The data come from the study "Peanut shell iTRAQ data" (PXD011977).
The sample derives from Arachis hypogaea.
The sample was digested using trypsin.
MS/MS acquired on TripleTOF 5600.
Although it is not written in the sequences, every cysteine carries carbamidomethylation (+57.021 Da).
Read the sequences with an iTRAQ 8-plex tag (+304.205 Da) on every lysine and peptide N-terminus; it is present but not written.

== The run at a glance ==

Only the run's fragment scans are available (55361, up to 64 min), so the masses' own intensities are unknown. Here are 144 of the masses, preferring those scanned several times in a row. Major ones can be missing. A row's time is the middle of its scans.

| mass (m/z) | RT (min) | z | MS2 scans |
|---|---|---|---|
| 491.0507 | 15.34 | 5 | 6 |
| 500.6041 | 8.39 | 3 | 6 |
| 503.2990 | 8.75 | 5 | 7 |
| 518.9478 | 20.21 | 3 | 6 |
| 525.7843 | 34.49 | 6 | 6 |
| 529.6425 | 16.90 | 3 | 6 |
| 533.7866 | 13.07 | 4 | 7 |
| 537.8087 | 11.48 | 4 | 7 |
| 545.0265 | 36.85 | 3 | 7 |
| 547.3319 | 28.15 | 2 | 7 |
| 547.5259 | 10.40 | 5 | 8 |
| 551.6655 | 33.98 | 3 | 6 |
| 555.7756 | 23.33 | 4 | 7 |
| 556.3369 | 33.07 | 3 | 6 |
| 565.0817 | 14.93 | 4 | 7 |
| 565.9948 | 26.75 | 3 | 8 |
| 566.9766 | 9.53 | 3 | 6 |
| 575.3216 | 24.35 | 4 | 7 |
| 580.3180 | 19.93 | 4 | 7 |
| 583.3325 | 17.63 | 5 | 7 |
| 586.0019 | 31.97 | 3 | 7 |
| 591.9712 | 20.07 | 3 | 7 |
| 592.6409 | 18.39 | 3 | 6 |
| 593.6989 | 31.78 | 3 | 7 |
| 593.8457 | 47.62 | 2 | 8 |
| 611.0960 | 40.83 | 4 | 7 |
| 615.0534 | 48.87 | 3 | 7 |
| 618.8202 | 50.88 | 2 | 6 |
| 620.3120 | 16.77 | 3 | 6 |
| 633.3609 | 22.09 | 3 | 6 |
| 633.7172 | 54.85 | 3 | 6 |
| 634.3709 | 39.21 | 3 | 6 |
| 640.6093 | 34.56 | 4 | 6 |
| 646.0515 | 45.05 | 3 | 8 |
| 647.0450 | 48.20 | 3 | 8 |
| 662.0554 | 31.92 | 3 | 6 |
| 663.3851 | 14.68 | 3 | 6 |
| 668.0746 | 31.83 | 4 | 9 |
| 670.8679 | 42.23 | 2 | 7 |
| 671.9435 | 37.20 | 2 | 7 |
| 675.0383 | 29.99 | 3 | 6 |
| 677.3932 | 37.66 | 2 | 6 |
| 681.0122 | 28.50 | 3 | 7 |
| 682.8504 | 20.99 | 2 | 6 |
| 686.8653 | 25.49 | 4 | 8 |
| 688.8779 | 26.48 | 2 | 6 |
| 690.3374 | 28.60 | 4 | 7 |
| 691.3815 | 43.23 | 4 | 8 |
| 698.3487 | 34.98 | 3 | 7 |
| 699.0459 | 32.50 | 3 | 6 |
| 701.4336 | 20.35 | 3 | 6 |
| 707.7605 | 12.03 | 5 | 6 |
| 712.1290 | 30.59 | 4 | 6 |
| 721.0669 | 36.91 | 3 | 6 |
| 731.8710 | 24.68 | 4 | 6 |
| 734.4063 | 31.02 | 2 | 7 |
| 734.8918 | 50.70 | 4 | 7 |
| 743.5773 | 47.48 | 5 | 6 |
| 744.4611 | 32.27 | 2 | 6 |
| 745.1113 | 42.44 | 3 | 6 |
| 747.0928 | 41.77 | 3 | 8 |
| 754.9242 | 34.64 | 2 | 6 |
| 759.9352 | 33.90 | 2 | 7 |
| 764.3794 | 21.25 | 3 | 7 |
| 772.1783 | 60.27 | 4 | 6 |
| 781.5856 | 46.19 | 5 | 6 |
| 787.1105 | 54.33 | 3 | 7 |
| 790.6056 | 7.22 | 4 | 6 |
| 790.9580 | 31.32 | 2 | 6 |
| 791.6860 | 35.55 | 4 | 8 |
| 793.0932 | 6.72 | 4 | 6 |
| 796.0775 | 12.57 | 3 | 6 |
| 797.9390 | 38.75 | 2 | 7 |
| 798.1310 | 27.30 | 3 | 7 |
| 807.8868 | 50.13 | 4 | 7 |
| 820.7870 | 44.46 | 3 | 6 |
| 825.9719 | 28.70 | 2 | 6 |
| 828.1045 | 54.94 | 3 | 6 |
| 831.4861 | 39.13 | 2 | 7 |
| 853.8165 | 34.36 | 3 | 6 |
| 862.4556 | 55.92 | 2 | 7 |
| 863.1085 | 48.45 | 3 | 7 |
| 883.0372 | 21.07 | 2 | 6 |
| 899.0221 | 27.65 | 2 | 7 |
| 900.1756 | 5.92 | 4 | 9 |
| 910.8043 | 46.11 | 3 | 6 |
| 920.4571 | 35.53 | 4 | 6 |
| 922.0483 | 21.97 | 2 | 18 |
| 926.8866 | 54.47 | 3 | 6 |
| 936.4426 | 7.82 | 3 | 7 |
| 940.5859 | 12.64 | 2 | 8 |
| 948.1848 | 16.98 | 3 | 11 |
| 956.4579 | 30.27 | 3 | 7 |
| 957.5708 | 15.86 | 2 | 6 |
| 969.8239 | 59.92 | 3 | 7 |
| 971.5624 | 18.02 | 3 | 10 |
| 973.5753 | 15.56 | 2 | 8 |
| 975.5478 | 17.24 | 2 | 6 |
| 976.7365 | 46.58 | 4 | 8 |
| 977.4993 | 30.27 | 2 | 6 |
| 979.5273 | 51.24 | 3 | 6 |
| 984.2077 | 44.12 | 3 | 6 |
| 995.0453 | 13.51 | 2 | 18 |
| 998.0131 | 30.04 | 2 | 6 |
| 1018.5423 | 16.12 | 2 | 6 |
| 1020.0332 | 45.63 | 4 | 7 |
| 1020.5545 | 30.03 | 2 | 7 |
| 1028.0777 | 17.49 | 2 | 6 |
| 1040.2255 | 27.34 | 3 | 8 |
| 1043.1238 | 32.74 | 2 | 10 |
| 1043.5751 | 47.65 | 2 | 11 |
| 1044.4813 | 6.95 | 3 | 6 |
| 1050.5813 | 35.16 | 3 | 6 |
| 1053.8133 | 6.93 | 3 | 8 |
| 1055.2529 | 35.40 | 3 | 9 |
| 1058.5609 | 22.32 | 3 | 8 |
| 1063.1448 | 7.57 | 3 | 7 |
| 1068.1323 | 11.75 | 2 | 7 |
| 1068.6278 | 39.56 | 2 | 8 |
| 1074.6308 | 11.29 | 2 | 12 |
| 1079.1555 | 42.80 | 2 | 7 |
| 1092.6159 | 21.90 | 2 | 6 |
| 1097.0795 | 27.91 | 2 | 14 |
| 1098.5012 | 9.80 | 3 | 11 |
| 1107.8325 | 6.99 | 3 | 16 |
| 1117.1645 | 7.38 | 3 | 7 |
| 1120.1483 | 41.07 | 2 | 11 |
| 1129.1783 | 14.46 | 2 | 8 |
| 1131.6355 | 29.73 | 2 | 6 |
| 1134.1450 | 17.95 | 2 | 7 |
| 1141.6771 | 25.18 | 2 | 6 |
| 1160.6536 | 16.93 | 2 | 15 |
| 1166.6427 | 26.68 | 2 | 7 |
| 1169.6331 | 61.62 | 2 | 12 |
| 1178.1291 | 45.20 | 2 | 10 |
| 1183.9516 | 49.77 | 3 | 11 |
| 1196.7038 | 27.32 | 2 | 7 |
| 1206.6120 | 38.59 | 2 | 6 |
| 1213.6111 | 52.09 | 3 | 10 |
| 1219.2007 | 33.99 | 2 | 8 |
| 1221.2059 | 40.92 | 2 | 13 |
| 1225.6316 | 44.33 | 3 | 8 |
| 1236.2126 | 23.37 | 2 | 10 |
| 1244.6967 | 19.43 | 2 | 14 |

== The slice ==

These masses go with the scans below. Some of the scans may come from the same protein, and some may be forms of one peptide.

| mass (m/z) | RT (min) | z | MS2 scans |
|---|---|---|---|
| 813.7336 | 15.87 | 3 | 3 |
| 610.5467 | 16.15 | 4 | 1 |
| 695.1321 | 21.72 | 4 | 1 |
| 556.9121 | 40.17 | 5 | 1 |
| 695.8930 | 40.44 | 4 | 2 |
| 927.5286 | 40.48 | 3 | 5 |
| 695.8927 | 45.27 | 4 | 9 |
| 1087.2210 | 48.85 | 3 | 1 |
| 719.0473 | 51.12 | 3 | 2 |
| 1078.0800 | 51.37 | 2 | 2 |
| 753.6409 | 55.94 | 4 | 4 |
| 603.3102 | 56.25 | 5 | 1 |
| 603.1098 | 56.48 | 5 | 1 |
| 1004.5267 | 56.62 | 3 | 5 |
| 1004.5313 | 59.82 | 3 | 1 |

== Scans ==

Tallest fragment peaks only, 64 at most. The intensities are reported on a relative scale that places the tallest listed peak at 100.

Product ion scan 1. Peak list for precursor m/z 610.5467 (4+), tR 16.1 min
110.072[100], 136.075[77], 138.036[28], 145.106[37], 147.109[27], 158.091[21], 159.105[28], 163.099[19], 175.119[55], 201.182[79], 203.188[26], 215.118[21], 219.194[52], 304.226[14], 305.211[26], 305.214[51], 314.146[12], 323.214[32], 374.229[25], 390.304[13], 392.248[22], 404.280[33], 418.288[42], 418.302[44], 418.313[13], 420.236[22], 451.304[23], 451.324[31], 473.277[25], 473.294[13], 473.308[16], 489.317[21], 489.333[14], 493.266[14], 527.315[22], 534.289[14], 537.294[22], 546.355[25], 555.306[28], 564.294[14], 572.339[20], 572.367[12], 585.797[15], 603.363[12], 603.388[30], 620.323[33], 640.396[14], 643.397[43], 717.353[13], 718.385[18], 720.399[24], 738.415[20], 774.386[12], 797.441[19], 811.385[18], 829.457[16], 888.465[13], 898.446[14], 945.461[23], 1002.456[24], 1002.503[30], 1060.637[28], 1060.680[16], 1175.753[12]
Ranked matches:
  LAGGSTGGN(+0.98)SSGSVGGGGGPSNMLR [low, 45%]
  LAGGSTGGNSSGSVGGGGGPSNMLR selected as M+1 [very low, 30%]
  other [very low, 25%]
Source protein: MLO-like protein (MLO, A0A444Y7V0), if the peptide is right
Fragment ions, taking the likeliest candidate:
175.119  y1
620.323  y5
774.386  y7
945.461  y10
418.302  b1
489.333  b2
546.355  b3
603.388  b4
158.091  y1-NH3
585.797  y13-H2O²⁺
1002.456  y24-H2O²⁺
1002.503  b9-H2O
390.304  a1
305.214  tag ion

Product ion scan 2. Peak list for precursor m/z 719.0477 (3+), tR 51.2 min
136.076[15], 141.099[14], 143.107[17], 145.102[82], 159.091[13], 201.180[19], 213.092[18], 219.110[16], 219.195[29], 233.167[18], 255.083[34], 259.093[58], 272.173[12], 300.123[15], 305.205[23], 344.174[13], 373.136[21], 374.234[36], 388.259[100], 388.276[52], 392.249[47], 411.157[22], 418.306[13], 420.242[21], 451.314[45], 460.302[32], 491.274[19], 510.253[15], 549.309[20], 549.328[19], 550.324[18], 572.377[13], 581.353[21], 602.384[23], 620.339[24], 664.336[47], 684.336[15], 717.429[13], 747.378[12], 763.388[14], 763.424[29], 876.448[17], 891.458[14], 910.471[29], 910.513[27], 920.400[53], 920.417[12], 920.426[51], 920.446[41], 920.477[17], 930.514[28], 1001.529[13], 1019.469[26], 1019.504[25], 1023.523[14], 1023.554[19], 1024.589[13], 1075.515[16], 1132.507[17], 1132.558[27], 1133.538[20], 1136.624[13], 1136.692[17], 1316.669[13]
Ranked matches:
  DAEGQDVLLFVDNIFR [very high, 99%]
Source protein: ATP synthase subunit beta (Ahy_B09g099922, A0A444XW75)
Fragment ions:
549.309  y4
664.336  y5
763.424  y6
910.471  y7
1023.554  y8
1136.624  y9
420.242  b1
491.274  b2
920.426  b6
1019.504  b7
1132.558  b8
392.249  a1

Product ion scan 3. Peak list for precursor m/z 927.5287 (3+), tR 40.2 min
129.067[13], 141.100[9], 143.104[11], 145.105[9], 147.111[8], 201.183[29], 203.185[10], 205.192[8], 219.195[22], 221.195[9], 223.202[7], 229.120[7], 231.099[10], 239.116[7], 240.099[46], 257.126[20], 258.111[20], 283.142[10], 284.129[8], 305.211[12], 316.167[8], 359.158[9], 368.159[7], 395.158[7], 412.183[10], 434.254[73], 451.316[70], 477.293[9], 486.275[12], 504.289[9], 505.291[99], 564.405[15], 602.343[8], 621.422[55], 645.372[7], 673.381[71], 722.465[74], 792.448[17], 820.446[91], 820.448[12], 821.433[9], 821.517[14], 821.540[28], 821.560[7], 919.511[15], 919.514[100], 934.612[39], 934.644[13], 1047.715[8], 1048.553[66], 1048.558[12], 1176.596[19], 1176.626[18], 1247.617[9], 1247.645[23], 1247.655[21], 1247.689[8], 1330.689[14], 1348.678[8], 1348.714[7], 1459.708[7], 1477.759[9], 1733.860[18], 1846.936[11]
Ranked matches:
  EAPAFVEQATEQQILVTGIK [very high, 99%]
Source protein: ATP synthase subunit beta (Ahy_B09g099922, A0A444XW75)
Fragment ions:
451.316  y1
564.405  y2
621.422  y3
722.465  y4
821.540  y5
934.612  y6
1047.715  y7
434.254  b1
505.291  b2
602.343  b3
673.381  b4
820.448  b5
919.514  b6
1048.558  b7
1176.626  b8
1247.655  b9
1348.714  b10
1477.759  b11
1733.860  b13
1846.936  b14
1330.689  b10-H2O
477.293  a2
792.448  a5
229.120  int(VE)
231.099  int(TE)
257.126  int(QQ)
316.167  int(PAF)
359.158  int(TEQ)
305.211  tag ion

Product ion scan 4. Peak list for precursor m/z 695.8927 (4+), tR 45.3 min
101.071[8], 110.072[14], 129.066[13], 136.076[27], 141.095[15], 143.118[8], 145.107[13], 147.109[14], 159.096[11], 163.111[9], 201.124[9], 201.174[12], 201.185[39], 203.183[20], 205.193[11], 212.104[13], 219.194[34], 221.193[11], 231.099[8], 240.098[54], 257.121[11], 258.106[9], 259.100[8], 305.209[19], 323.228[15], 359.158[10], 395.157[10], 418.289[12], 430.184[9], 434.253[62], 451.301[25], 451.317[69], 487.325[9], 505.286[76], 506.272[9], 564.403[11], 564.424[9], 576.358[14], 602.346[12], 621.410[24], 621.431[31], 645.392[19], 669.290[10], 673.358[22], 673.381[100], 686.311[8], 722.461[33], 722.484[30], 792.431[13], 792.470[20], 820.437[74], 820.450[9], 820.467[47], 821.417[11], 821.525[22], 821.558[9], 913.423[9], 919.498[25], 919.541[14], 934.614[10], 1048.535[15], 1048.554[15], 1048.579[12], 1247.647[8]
Same neutral mass as scan 3, at another charge, but 5 min later. Shared peaks include that scan's b7, b9, y1, y2, y3, y4, y5 and y6.
Ranked matches:
  EAPAFVEQATEQQILVTGIK [very high, 99%]
Source protein: ATP synthase subunit beta (Ahy_B09g099922, A0A444XW75)
Fragment ions:
451.317  y1
564.403  y2
621.431  y3
722.461  y4
821.525  y5
934.614  y6
434.253  b1
505.286  b2
602.346  b3
673.381  b4
820.450  b5
1048.554  b7
1247.647  b9
101.071  immonium Q
305.209  tag ion

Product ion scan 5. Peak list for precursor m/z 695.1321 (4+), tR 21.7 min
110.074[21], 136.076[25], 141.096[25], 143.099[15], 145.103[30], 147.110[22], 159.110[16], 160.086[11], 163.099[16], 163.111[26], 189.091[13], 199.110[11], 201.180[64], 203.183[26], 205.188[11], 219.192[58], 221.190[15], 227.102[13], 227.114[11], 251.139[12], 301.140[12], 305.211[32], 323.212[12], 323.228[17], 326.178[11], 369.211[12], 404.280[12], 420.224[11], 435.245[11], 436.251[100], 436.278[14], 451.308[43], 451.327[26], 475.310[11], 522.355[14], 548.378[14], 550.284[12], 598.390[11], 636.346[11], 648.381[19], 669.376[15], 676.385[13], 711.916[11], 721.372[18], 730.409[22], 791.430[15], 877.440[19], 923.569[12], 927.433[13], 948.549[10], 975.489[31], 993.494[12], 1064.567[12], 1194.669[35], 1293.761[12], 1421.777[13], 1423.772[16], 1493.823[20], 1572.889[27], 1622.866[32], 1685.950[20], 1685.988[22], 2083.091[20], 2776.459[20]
Ranked matches:
  MPTSNASVILADKGDSMK [high, 90%]
Source protein: Mitochondrial outer membrane protein porin (Ahy_A06g030868, A0A444YW76)
Fragment ions:
451.327  y1
730.409  y8²⁺
1572.889  y9
1685.988  y10
648.381  y13³⁺
436.251  b1
721.372  b4
993.494  b7
975.489  b7-H2O

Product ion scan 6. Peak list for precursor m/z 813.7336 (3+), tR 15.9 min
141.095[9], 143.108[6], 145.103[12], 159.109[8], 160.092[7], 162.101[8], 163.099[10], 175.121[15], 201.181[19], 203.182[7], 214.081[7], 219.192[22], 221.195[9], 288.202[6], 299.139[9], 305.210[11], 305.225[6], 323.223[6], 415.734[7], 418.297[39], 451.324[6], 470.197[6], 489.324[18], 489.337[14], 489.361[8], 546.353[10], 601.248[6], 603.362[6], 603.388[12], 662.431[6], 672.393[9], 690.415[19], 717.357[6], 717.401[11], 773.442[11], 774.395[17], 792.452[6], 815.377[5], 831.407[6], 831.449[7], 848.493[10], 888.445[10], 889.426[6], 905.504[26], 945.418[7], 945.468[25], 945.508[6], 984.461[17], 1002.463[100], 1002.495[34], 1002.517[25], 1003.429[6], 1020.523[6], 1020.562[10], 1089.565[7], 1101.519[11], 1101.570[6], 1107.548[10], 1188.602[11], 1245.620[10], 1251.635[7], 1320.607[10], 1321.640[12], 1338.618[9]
Ranked matches:
  LAGGSTGGN(+0.98)SSGSVGGGGGPSNMLR [high, 90%]
  LAGGSTGGNSSGSVGGGGGPSNMLR selected as M+1 [very low, 10%]
Source protein: MLO-like protein (MLO, A0A444Y7V0)
Fragment ions, taking the likeliest candidate:
175.121  y1
288.202  y2
774.395  y7
831.407  y8
888.445  y9
945.468  y10
1002.463  y11
1101.570  y12
1188.602  y13
1245.620  y14
418.297  b1
489.337  b2
546.353  b3
603.388  b4
690.415  b5
848.493  b7
905.504  b8
1020.523  b9
1107.548  b10
1251.635  b12
1338.618  b13
984.461  y11-H2O
672.393  b5-H2O
773.442  b6-H2O
1002.517  b9-H2O
1089.565  b10-H2O
1320.607  b13-H2O
1321.640  b13-NH3
299.139  int(PSN)

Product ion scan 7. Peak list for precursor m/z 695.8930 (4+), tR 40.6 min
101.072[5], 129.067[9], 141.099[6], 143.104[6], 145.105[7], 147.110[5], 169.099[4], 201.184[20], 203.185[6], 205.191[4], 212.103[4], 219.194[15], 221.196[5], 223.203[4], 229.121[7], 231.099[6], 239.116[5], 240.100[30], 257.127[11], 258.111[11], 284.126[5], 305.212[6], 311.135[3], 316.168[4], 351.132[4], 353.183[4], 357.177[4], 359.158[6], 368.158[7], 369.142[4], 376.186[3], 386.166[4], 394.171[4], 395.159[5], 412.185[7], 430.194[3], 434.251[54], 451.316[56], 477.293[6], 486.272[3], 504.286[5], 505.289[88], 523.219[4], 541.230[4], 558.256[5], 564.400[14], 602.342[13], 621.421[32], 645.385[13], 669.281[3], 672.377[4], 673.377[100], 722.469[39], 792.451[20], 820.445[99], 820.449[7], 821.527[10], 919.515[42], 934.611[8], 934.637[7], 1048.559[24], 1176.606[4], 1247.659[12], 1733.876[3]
Same precursor as scan 4, but 5 min earlier. Shared peaks include scan 4's b7, b9, y1, y2, y3, y4, y5 and y6.
Ranked matches:
  EAPAFVEQATEQQILVTGIK [very high, 99%]
Source protein: ATP synthase subunit beta (Ahy_B09g099922, A0A444XW75)
Fragment ions:
451.316  y1
564.400  y2
621.421  y3
722.469  y4
821.527  y5
934.611  y6
434.251  b1
505.289  b2
602.342  b3
673.377  b4
820.449  b5
919.515  b6
1048.559  b7
1176.606  b8
1247.659  b9
1733.876  b13
477.293  a2
645.385  a4
792.451  a5
357.177  int(VEQ)
376.186  int(FVE)
386.166  int(EQQ)
430.194  int(EQAT)
101.072  immonium Q
305.212  tag ion

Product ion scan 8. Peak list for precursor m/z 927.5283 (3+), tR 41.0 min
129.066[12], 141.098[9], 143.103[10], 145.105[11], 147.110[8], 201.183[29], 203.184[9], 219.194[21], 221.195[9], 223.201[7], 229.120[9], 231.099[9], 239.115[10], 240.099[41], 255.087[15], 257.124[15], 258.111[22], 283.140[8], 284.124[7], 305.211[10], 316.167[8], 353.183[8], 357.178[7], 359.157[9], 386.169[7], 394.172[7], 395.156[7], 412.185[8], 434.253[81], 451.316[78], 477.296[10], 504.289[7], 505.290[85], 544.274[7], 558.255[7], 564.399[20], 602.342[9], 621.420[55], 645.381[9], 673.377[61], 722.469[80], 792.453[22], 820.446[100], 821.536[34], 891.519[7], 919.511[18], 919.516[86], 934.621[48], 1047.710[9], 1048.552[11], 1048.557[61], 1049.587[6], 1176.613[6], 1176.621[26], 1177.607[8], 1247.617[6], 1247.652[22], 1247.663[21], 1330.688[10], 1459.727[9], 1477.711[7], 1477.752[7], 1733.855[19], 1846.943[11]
Same precursor as scan 3. The peaks in common include that scan's b14, y1, y2, y3, y4, y5, y6 and y7.
Ranked matches:
  EAPAFVEQATEQQILVTGIK [very high, 99%]
Source protein: ATP synthase subunit beta (Ahy_B09g099922, A0A444XW75)
Fragment ions:
451.316  y1
564.399  y2
621.420  y3
722.469  y4
821.536  y5
934.621  y6
1047.710  y7
434.253  b1
505.290  b2
602.342  b3
673.377  b4
820.446  b5
919.516  b6
1048.557  b7
1176.621  b8
1247.663  b9
1477.752  b11
1733.855  b13
1846.943  b14
1330.688  b10-H2O
1459.727  b11-H2O
477.296  a2
645.381  a4
792.453  a5
891.519  a6
231.099  int(TE)
257.124  int(QQ)
357.178  int(VEQ)
359.157  int(TEQ)
544.274  int(PAFVE)
305.211  tag ion

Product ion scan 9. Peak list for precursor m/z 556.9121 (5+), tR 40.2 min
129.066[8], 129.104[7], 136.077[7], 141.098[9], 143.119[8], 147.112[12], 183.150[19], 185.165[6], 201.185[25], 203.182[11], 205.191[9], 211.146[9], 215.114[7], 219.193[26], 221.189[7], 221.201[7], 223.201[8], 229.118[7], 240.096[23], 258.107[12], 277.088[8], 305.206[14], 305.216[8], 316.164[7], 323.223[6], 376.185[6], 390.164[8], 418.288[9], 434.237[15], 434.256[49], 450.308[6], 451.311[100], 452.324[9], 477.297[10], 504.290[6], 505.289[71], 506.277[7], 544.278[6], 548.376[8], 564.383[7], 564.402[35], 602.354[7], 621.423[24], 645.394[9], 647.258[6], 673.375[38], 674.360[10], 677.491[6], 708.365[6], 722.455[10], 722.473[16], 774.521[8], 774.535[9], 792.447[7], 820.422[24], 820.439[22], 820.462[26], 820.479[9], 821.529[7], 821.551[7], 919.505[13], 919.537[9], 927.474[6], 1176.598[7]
Same neutral mass as scan 4, at another charge, but 5 min earlier. Shared peaks include scan 4's b3, b4, b5, y1, y2, y3, y4 and y5.
Ranked matches:
  EAPAFVEQATEQQILVTGIK [very high, 99%]
Source protein: ATP synthase subunit beta (Ahy_B09g099922, A0A444XW75)
Fragment ions:
451.311  y1
564.402  y2
621.423  y3
722.473  y4
821.529  y5
434.256  b1
505.289  b2
602.354  b3
673.375  b4
820.439  b5
919.505  b6
1176.598  b8
477.297  a2
792.447  a5
229.118  int(VE)
240.096  int(EQ-H2O)
258.107  int(EQ)
316.164  int(PAF)
376.185  int(FVE)

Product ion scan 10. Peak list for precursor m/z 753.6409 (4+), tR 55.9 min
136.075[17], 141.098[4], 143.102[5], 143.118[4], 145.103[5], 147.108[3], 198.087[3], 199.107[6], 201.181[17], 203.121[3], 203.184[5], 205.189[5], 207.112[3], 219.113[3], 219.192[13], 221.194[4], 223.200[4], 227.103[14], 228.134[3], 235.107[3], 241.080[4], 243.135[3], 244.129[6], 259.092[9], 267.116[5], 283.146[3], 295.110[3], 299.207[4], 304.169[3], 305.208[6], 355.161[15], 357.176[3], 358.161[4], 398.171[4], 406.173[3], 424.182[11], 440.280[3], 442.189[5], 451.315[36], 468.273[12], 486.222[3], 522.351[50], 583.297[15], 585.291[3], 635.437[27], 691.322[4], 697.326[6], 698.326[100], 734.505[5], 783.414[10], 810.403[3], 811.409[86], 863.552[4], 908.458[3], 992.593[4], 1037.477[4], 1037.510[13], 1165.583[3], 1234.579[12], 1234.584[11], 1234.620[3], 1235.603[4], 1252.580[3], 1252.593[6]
Ranked matches:
  YDDLPEQSFYMVGGIEEVIAK [very high, 99%]
Source protein: ATP synthase subunit beta (Ahy_B09g099922, A0A444XW75)
Fragment ions:
451.315  y1
522.351  y2
635.437  y3
734.505  y4
863.552  y5
992.593  y6
468.273  b1
583.297  b2
698.326  b3
811.409  b4
908.458  b5
1037.510  b6
1252.593  b8
1234.584  b8-H2O
440.280  a1
783.414  a4
199.107  int(PE-CO)
207.112  int(SF-CO)
227.103  int(PE)
228.134  int(GGI)
235.107  int(SF)
241.080  int(EE-H2O)
243.135  int(IE)
259.092  int(EE)
267.116  int(YM-CO)
295.110  int(YM)
355.161  int(PEQ)
357.176  int(GGIE)
358.161  int(EEV)
398.171  int(SFY)
442.189  int(PEQS)
136.075  immonium Y

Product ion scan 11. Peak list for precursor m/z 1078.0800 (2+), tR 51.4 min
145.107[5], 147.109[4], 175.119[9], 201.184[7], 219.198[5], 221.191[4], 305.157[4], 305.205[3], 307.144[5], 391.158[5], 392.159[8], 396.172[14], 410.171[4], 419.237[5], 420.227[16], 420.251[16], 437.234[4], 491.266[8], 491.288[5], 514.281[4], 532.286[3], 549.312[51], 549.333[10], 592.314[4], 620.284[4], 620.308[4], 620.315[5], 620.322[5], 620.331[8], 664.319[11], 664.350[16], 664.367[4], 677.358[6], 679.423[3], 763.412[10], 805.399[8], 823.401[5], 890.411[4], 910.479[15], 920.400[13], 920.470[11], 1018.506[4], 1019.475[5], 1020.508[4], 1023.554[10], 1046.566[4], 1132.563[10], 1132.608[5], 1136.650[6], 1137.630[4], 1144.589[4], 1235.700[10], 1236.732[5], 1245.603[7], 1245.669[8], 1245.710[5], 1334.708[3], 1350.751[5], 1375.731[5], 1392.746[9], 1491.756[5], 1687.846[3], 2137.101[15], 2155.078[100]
Same neutral mass as scan 2, in a different charge state and at about the same time. Shared peaks include scan 2's b8, y4, y5, y6, y7 and y8.
Ranked matches:
  DAEGQDVLLFVDNIFR [very high, 99%]
Source protein: ATP synthase subunit beta (Ahy_B09g099922, A0A444XW75)
Fragment ions:
175.119  y1
549.312  y4
664.350  y5
763.412  y6
910.479  y7
1023.554  y8
1136.650  y9
1235.700  y10
1350.751  y11
620.322  b3
805.399  b5
1019.475  b7
1132.563  b8
1245.669  b9
1392.746  b10
305.157  y2-NH3
532.286  y4-NH3
1375.731  b10-NH3
592.314  a3

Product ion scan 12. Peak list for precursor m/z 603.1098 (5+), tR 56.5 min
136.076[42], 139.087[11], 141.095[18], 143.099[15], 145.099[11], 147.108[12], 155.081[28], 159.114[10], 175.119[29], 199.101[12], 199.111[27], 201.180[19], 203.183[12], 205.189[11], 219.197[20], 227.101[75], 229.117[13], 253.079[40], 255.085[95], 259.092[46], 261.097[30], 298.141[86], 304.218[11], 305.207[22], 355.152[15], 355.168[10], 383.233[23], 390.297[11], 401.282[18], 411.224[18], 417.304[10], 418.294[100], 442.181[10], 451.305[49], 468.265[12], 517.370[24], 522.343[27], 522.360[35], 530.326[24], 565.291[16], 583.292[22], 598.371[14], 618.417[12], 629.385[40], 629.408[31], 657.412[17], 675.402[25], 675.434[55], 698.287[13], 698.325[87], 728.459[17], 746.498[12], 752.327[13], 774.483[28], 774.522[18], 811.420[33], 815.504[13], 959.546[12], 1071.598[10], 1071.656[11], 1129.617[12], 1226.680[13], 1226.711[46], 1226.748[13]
The same neutral mass as scan 10, at another charge. Recurring here: scan 10's b2, b3, b4 and y2.
Ranked matches:
  YDDLPEQSFYMVGGIEEVIAK [low, 60%]
  other [low, 40%]
Source protein: ATP synthase subunit beta (Ahy_B09g099922, A0A444XW75), if the peptide is right
Fragment ions:
522.360  y2
583.292  b2
698.325  b3
811.420  b4
618.417  y3-NH3
565.291  b2-H2O
136.076  immonium Y

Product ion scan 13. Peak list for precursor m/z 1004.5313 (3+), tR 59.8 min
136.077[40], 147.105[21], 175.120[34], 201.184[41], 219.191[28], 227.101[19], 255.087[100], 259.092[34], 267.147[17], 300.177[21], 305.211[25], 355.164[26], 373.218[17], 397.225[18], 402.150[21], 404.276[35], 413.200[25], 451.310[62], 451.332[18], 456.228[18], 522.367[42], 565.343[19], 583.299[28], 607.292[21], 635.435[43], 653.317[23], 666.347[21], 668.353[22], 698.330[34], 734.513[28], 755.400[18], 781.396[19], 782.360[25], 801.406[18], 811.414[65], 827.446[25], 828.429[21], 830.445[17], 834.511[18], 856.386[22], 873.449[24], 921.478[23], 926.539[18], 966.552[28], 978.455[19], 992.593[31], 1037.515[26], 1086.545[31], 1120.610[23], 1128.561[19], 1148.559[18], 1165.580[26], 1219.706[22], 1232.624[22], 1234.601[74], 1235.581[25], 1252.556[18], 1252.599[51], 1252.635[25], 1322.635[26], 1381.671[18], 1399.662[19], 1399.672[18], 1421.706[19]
The same neutral mass as scan 10, at another charge, but 4 min later. Shared peaks include that scan's b3, b4, b6, b8, y1, y3, y4 and y6.
Ranked matches:
  YDDLPEQSFYMVGGIEEVIAK [very high, 99%]
Source protein: ATP synthase subunit beta (Ahy_B09g099922, A0A444XW75)
Fragment ions:
451.310  y1
635.435  y3
734.513  y4
992.593  y6
1219.706  y9
583.299  b2
698.330  b3
811.414  b4
1037.515  b6
1165.580  b7
1252.599  b8
1399.672  b9
1148.559  b7-NH3
1234.601  b8-H2O
1235.581  b8-NH3
1381.671  b9-H2O
355.164  int(PEQ)
136.077  immonium Y
305.211  tag ion

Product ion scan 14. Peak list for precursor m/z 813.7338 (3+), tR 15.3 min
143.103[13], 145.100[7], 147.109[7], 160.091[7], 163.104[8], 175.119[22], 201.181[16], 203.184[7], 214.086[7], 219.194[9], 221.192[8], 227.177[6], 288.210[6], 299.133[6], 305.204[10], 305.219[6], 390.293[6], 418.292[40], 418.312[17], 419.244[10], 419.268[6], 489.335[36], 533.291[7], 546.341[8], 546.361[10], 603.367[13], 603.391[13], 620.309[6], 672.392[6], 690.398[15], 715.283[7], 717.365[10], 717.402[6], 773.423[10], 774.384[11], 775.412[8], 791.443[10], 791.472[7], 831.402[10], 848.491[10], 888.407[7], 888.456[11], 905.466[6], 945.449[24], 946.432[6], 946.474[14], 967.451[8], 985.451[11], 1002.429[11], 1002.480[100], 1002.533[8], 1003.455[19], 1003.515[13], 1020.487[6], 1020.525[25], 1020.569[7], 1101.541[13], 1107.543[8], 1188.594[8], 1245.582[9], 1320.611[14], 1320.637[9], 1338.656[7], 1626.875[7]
Same precursor as scan 6. The peaks in common include scan 6's b9, b10, y1, y7, y8, y10, y11 and y13.
Ranked matches:
  LAGGSTGGN(+0.98)SSGSVGGGGGPSNMLR [high, 95%]
Source protein: MLO-like protein (MLO, A0A444Y7V0)
Fragment ions:
175.119  y1
419.244  y3
533.291  y4
620.309  y5
717.365  y6
774.384  y7
831.402  y8
945.449  y10
1002.480  y11
1101.541  y12
1188.594  y13
1245.582  y14
418.292  b1
489.335  b2
546.361  b3
603.367  b4
690.398  b5
791.443  b6
848.491  b7
1020.525  b9
1107.543  b10
1338.656  b13
985.451  y11-NH3
1002.429  y24-H2O²⁺
672.392  b5-H2O
1002.533  b9-H2O
1003.515  b9-NH3
1320.637  b13-H2O
390.293  a1
299.133  int(PSN)

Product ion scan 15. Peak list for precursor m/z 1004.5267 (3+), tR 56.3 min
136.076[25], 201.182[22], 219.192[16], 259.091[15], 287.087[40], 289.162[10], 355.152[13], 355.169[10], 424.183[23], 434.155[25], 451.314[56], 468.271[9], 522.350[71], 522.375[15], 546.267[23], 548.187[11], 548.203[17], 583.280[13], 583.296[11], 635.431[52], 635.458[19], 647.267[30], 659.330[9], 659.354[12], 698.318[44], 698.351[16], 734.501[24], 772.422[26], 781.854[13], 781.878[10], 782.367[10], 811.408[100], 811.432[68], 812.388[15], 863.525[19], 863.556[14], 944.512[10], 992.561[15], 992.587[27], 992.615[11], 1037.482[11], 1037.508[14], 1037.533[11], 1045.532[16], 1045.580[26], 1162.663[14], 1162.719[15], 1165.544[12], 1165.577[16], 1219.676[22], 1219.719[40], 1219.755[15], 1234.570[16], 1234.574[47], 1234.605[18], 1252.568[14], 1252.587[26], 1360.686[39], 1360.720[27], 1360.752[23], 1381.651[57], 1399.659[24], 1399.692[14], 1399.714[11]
The same precursor as scan 13, but 4 min earlier. The peaks in common include that scan's b7, b8, b9, y1, y3, y4, y6 and y9.
Ranked matches:
  YDDLPEQSFYMVGGIEEVIAK [very high, 99%]
Source protein: ATP synthase subunit beta (Ahy_B09g099922, A0A444XW75)
Fragment ions:
451.314  y1
522.350  y2
635.431  y3
734.501  y4
863.556  y5
992.587  y6
1219.719  y9
468.271  b1
583.296  b2
698.318  b3
811.408  b4
1037.508  b6
1165.577  b7
1252.587  b8
1399.659  b9
1234.605  b8-H2O
1381.651  b9-H2O
259.091  int(EE)
136.076  immonium Y

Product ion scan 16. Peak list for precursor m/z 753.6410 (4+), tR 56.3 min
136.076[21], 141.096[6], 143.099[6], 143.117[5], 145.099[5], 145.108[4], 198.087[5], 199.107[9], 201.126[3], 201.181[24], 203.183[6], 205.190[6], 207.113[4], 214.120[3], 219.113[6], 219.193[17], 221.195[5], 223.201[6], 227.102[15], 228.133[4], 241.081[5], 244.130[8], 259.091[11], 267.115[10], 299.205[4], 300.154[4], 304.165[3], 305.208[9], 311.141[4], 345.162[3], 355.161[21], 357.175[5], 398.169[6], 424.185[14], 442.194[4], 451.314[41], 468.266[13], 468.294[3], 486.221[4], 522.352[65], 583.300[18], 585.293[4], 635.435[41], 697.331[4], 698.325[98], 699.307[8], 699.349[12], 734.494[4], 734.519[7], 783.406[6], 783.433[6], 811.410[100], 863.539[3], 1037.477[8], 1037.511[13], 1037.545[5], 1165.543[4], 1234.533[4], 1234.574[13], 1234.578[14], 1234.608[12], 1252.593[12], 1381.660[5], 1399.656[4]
Same precursor as scan 10 and at about the same time. Shared peaks include that scan's b3, b4, b6, b8, y1, y2, y3 and y5.
Ranked matches:
  YDDLPEQSFYMVGGIEEVIAK [very high, 99%]
Source protein: ATP synthase subunit beta (Ahy_B09g099922, A0A444XW75)
Fragment ions:
451.314  y1
522.352  y2
635.435  y3
863.539  y5
583.300  b2
698.325  b3
811.410  b4
1037.511  b6
1252.593  b8
1399.656  b9
1234.578  b8-H2O
1381.660  b9-H2O
199.107  int(PE-CO)
227.102  int(PE)
228.133  int(GGI)
241.081  int(EE-H2O)
259.091  int(EE)
300.154  int(GIE)
355.161  int(PEQ)
357.175  int(GGIE)
398.169  int(SFY)
442.194  int(PEQS)
136.076  immonium Y
305.208  tag ion

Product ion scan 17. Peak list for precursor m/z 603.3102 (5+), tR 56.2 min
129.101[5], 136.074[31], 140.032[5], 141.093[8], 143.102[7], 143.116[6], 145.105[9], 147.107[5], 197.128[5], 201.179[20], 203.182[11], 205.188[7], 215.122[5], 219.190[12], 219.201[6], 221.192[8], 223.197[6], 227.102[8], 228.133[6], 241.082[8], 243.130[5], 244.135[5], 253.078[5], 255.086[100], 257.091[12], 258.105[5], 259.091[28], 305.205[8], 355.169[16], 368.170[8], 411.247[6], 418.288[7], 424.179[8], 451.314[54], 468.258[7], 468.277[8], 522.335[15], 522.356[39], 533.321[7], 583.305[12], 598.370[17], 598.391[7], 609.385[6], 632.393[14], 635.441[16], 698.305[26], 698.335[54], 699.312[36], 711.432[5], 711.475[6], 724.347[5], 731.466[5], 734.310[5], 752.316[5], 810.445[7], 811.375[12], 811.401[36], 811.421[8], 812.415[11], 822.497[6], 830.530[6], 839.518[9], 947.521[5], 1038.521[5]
Ranked matches:
  YDDLPEQSFYMVGGIEEVIAK selected as M+1 [moderate, 70%]
  YDDLPEQ(+0.98)SFYMVGGIEEVIAK [very low, 15%]
Source protein: ATP synthase subunit beta (Ahy_B09g099922, A0A444XW75)
Fragment ions, taking the likeliest candidate:
522.356  y2
635.441  y3
468.277  b1
583.305  b2
698.335  b3
811.421  b4
228.133  int(GGI)
136.074  immonium Y

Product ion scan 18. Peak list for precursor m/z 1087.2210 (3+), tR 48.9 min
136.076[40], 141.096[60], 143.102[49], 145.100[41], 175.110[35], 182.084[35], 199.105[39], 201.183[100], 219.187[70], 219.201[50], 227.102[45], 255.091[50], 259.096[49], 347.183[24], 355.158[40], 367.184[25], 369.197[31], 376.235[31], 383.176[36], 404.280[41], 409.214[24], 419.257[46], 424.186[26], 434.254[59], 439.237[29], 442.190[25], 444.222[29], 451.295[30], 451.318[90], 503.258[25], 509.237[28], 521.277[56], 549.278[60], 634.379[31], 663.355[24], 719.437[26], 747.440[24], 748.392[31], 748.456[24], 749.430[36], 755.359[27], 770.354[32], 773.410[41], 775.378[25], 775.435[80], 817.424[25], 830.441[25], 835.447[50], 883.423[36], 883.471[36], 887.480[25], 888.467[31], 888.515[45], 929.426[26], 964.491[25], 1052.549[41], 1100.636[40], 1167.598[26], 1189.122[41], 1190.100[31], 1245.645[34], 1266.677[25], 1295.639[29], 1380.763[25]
Ranked matches:
  ESINSFQGVLDGKYDDLPEQSFY [moderate, 65%]
  other [very low, 35%]
Source protein: ATP synthase subunit beta (Ahy_B09g099922, A0A444XW75), if the peptide is right
Fragment ions:
182.084  y1
883.423  y7
434.254  b1
521.277  b2
634.379  b3
835.447  b5
1167.598  b8
1266.677  b9
1189.122  b16²⁺
1245.645  b17²⁺
817.424  b5-H2O
964.491  b6-H2O
136.076  immonium Y

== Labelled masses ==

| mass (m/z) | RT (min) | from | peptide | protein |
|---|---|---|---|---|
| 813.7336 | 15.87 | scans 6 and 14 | LAGGSTGGN(+0.98)SSGSVGGGGGPSNMLR | MLO |
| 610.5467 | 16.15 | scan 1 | LAGGSTGGN(+0.98)SSGSVGGGGGPSNMLR (only a guess) | MLO, if the peptide is right |
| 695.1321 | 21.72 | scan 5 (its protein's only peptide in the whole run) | MPTSNASVILADKGDSMK | Mitochondrial outer membrane protein porin (A0A444YW76) (rests on one peptide) |
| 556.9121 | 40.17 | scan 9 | EAPAFVEQATEQQILVTGIK | ATP synthase subunit beta (A0A444XW75) |
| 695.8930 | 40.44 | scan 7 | EAPAFVEQATEQQILVTGIK | ATP synthase subunit beta (A0A444XW75) |
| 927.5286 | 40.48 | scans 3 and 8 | EAPAFVEQATEQQILVTGIK | ATP synthase subunit beta (A0A444XW75) |
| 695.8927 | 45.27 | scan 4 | EAPAFVEQATEQQILVTGIK | ATP synthase subunit beta (A0A444XW75) |
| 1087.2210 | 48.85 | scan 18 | ESINSFQGVLDGKYDDLPEQSFY (uncertain) | ATP synthase subunit beta (A0A444XW75), if the peptide is right |
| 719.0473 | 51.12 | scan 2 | DAEGQDVLLFVDNIFR | ATP synthase subunit beta (A0A444XW75) |
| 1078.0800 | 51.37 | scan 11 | DAEGQDVLLFVDNIFR | ATP synthase subunit beta (A0A444XW75) |
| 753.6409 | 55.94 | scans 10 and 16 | YDDLPEQSFYMVGGIEEVIAK | ATP synthase subunit beta (A0A444XW75) |
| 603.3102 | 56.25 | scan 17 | YDDLPEQSFYMVGGIEEVIAK selected as M+1 (uncertain) | ATP synthase subunit beta (A0A444XW75) |
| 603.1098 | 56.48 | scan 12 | YDDLPEQSFYMVGGIEEVIAK (uncertain) | ATP synthase subunit beta (A0A444XW75), if the peptide is right |
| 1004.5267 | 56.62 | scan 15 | YDDLPEQSFYMVGGIEEVIAK | ATP synthase subunit beta (A0A444XW75) |
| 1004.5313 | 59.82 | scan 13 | YDDLPEQSFYMVGGIEEVIAK | ATP synthase subunit beta (A0A444XW75) |

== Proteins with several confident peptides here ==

- Scans 2, 3, 4, 7, 8, 9, 10, 11, 13, 15, 16 and 17: 3 peptides of ATP synthase subunit beta (Ahy_B09g099922, A0A444XW75). These scans cover residues 208-227, 336-351 and 540-560 of its 570 residues. Scans 12 and 18 may belong here too.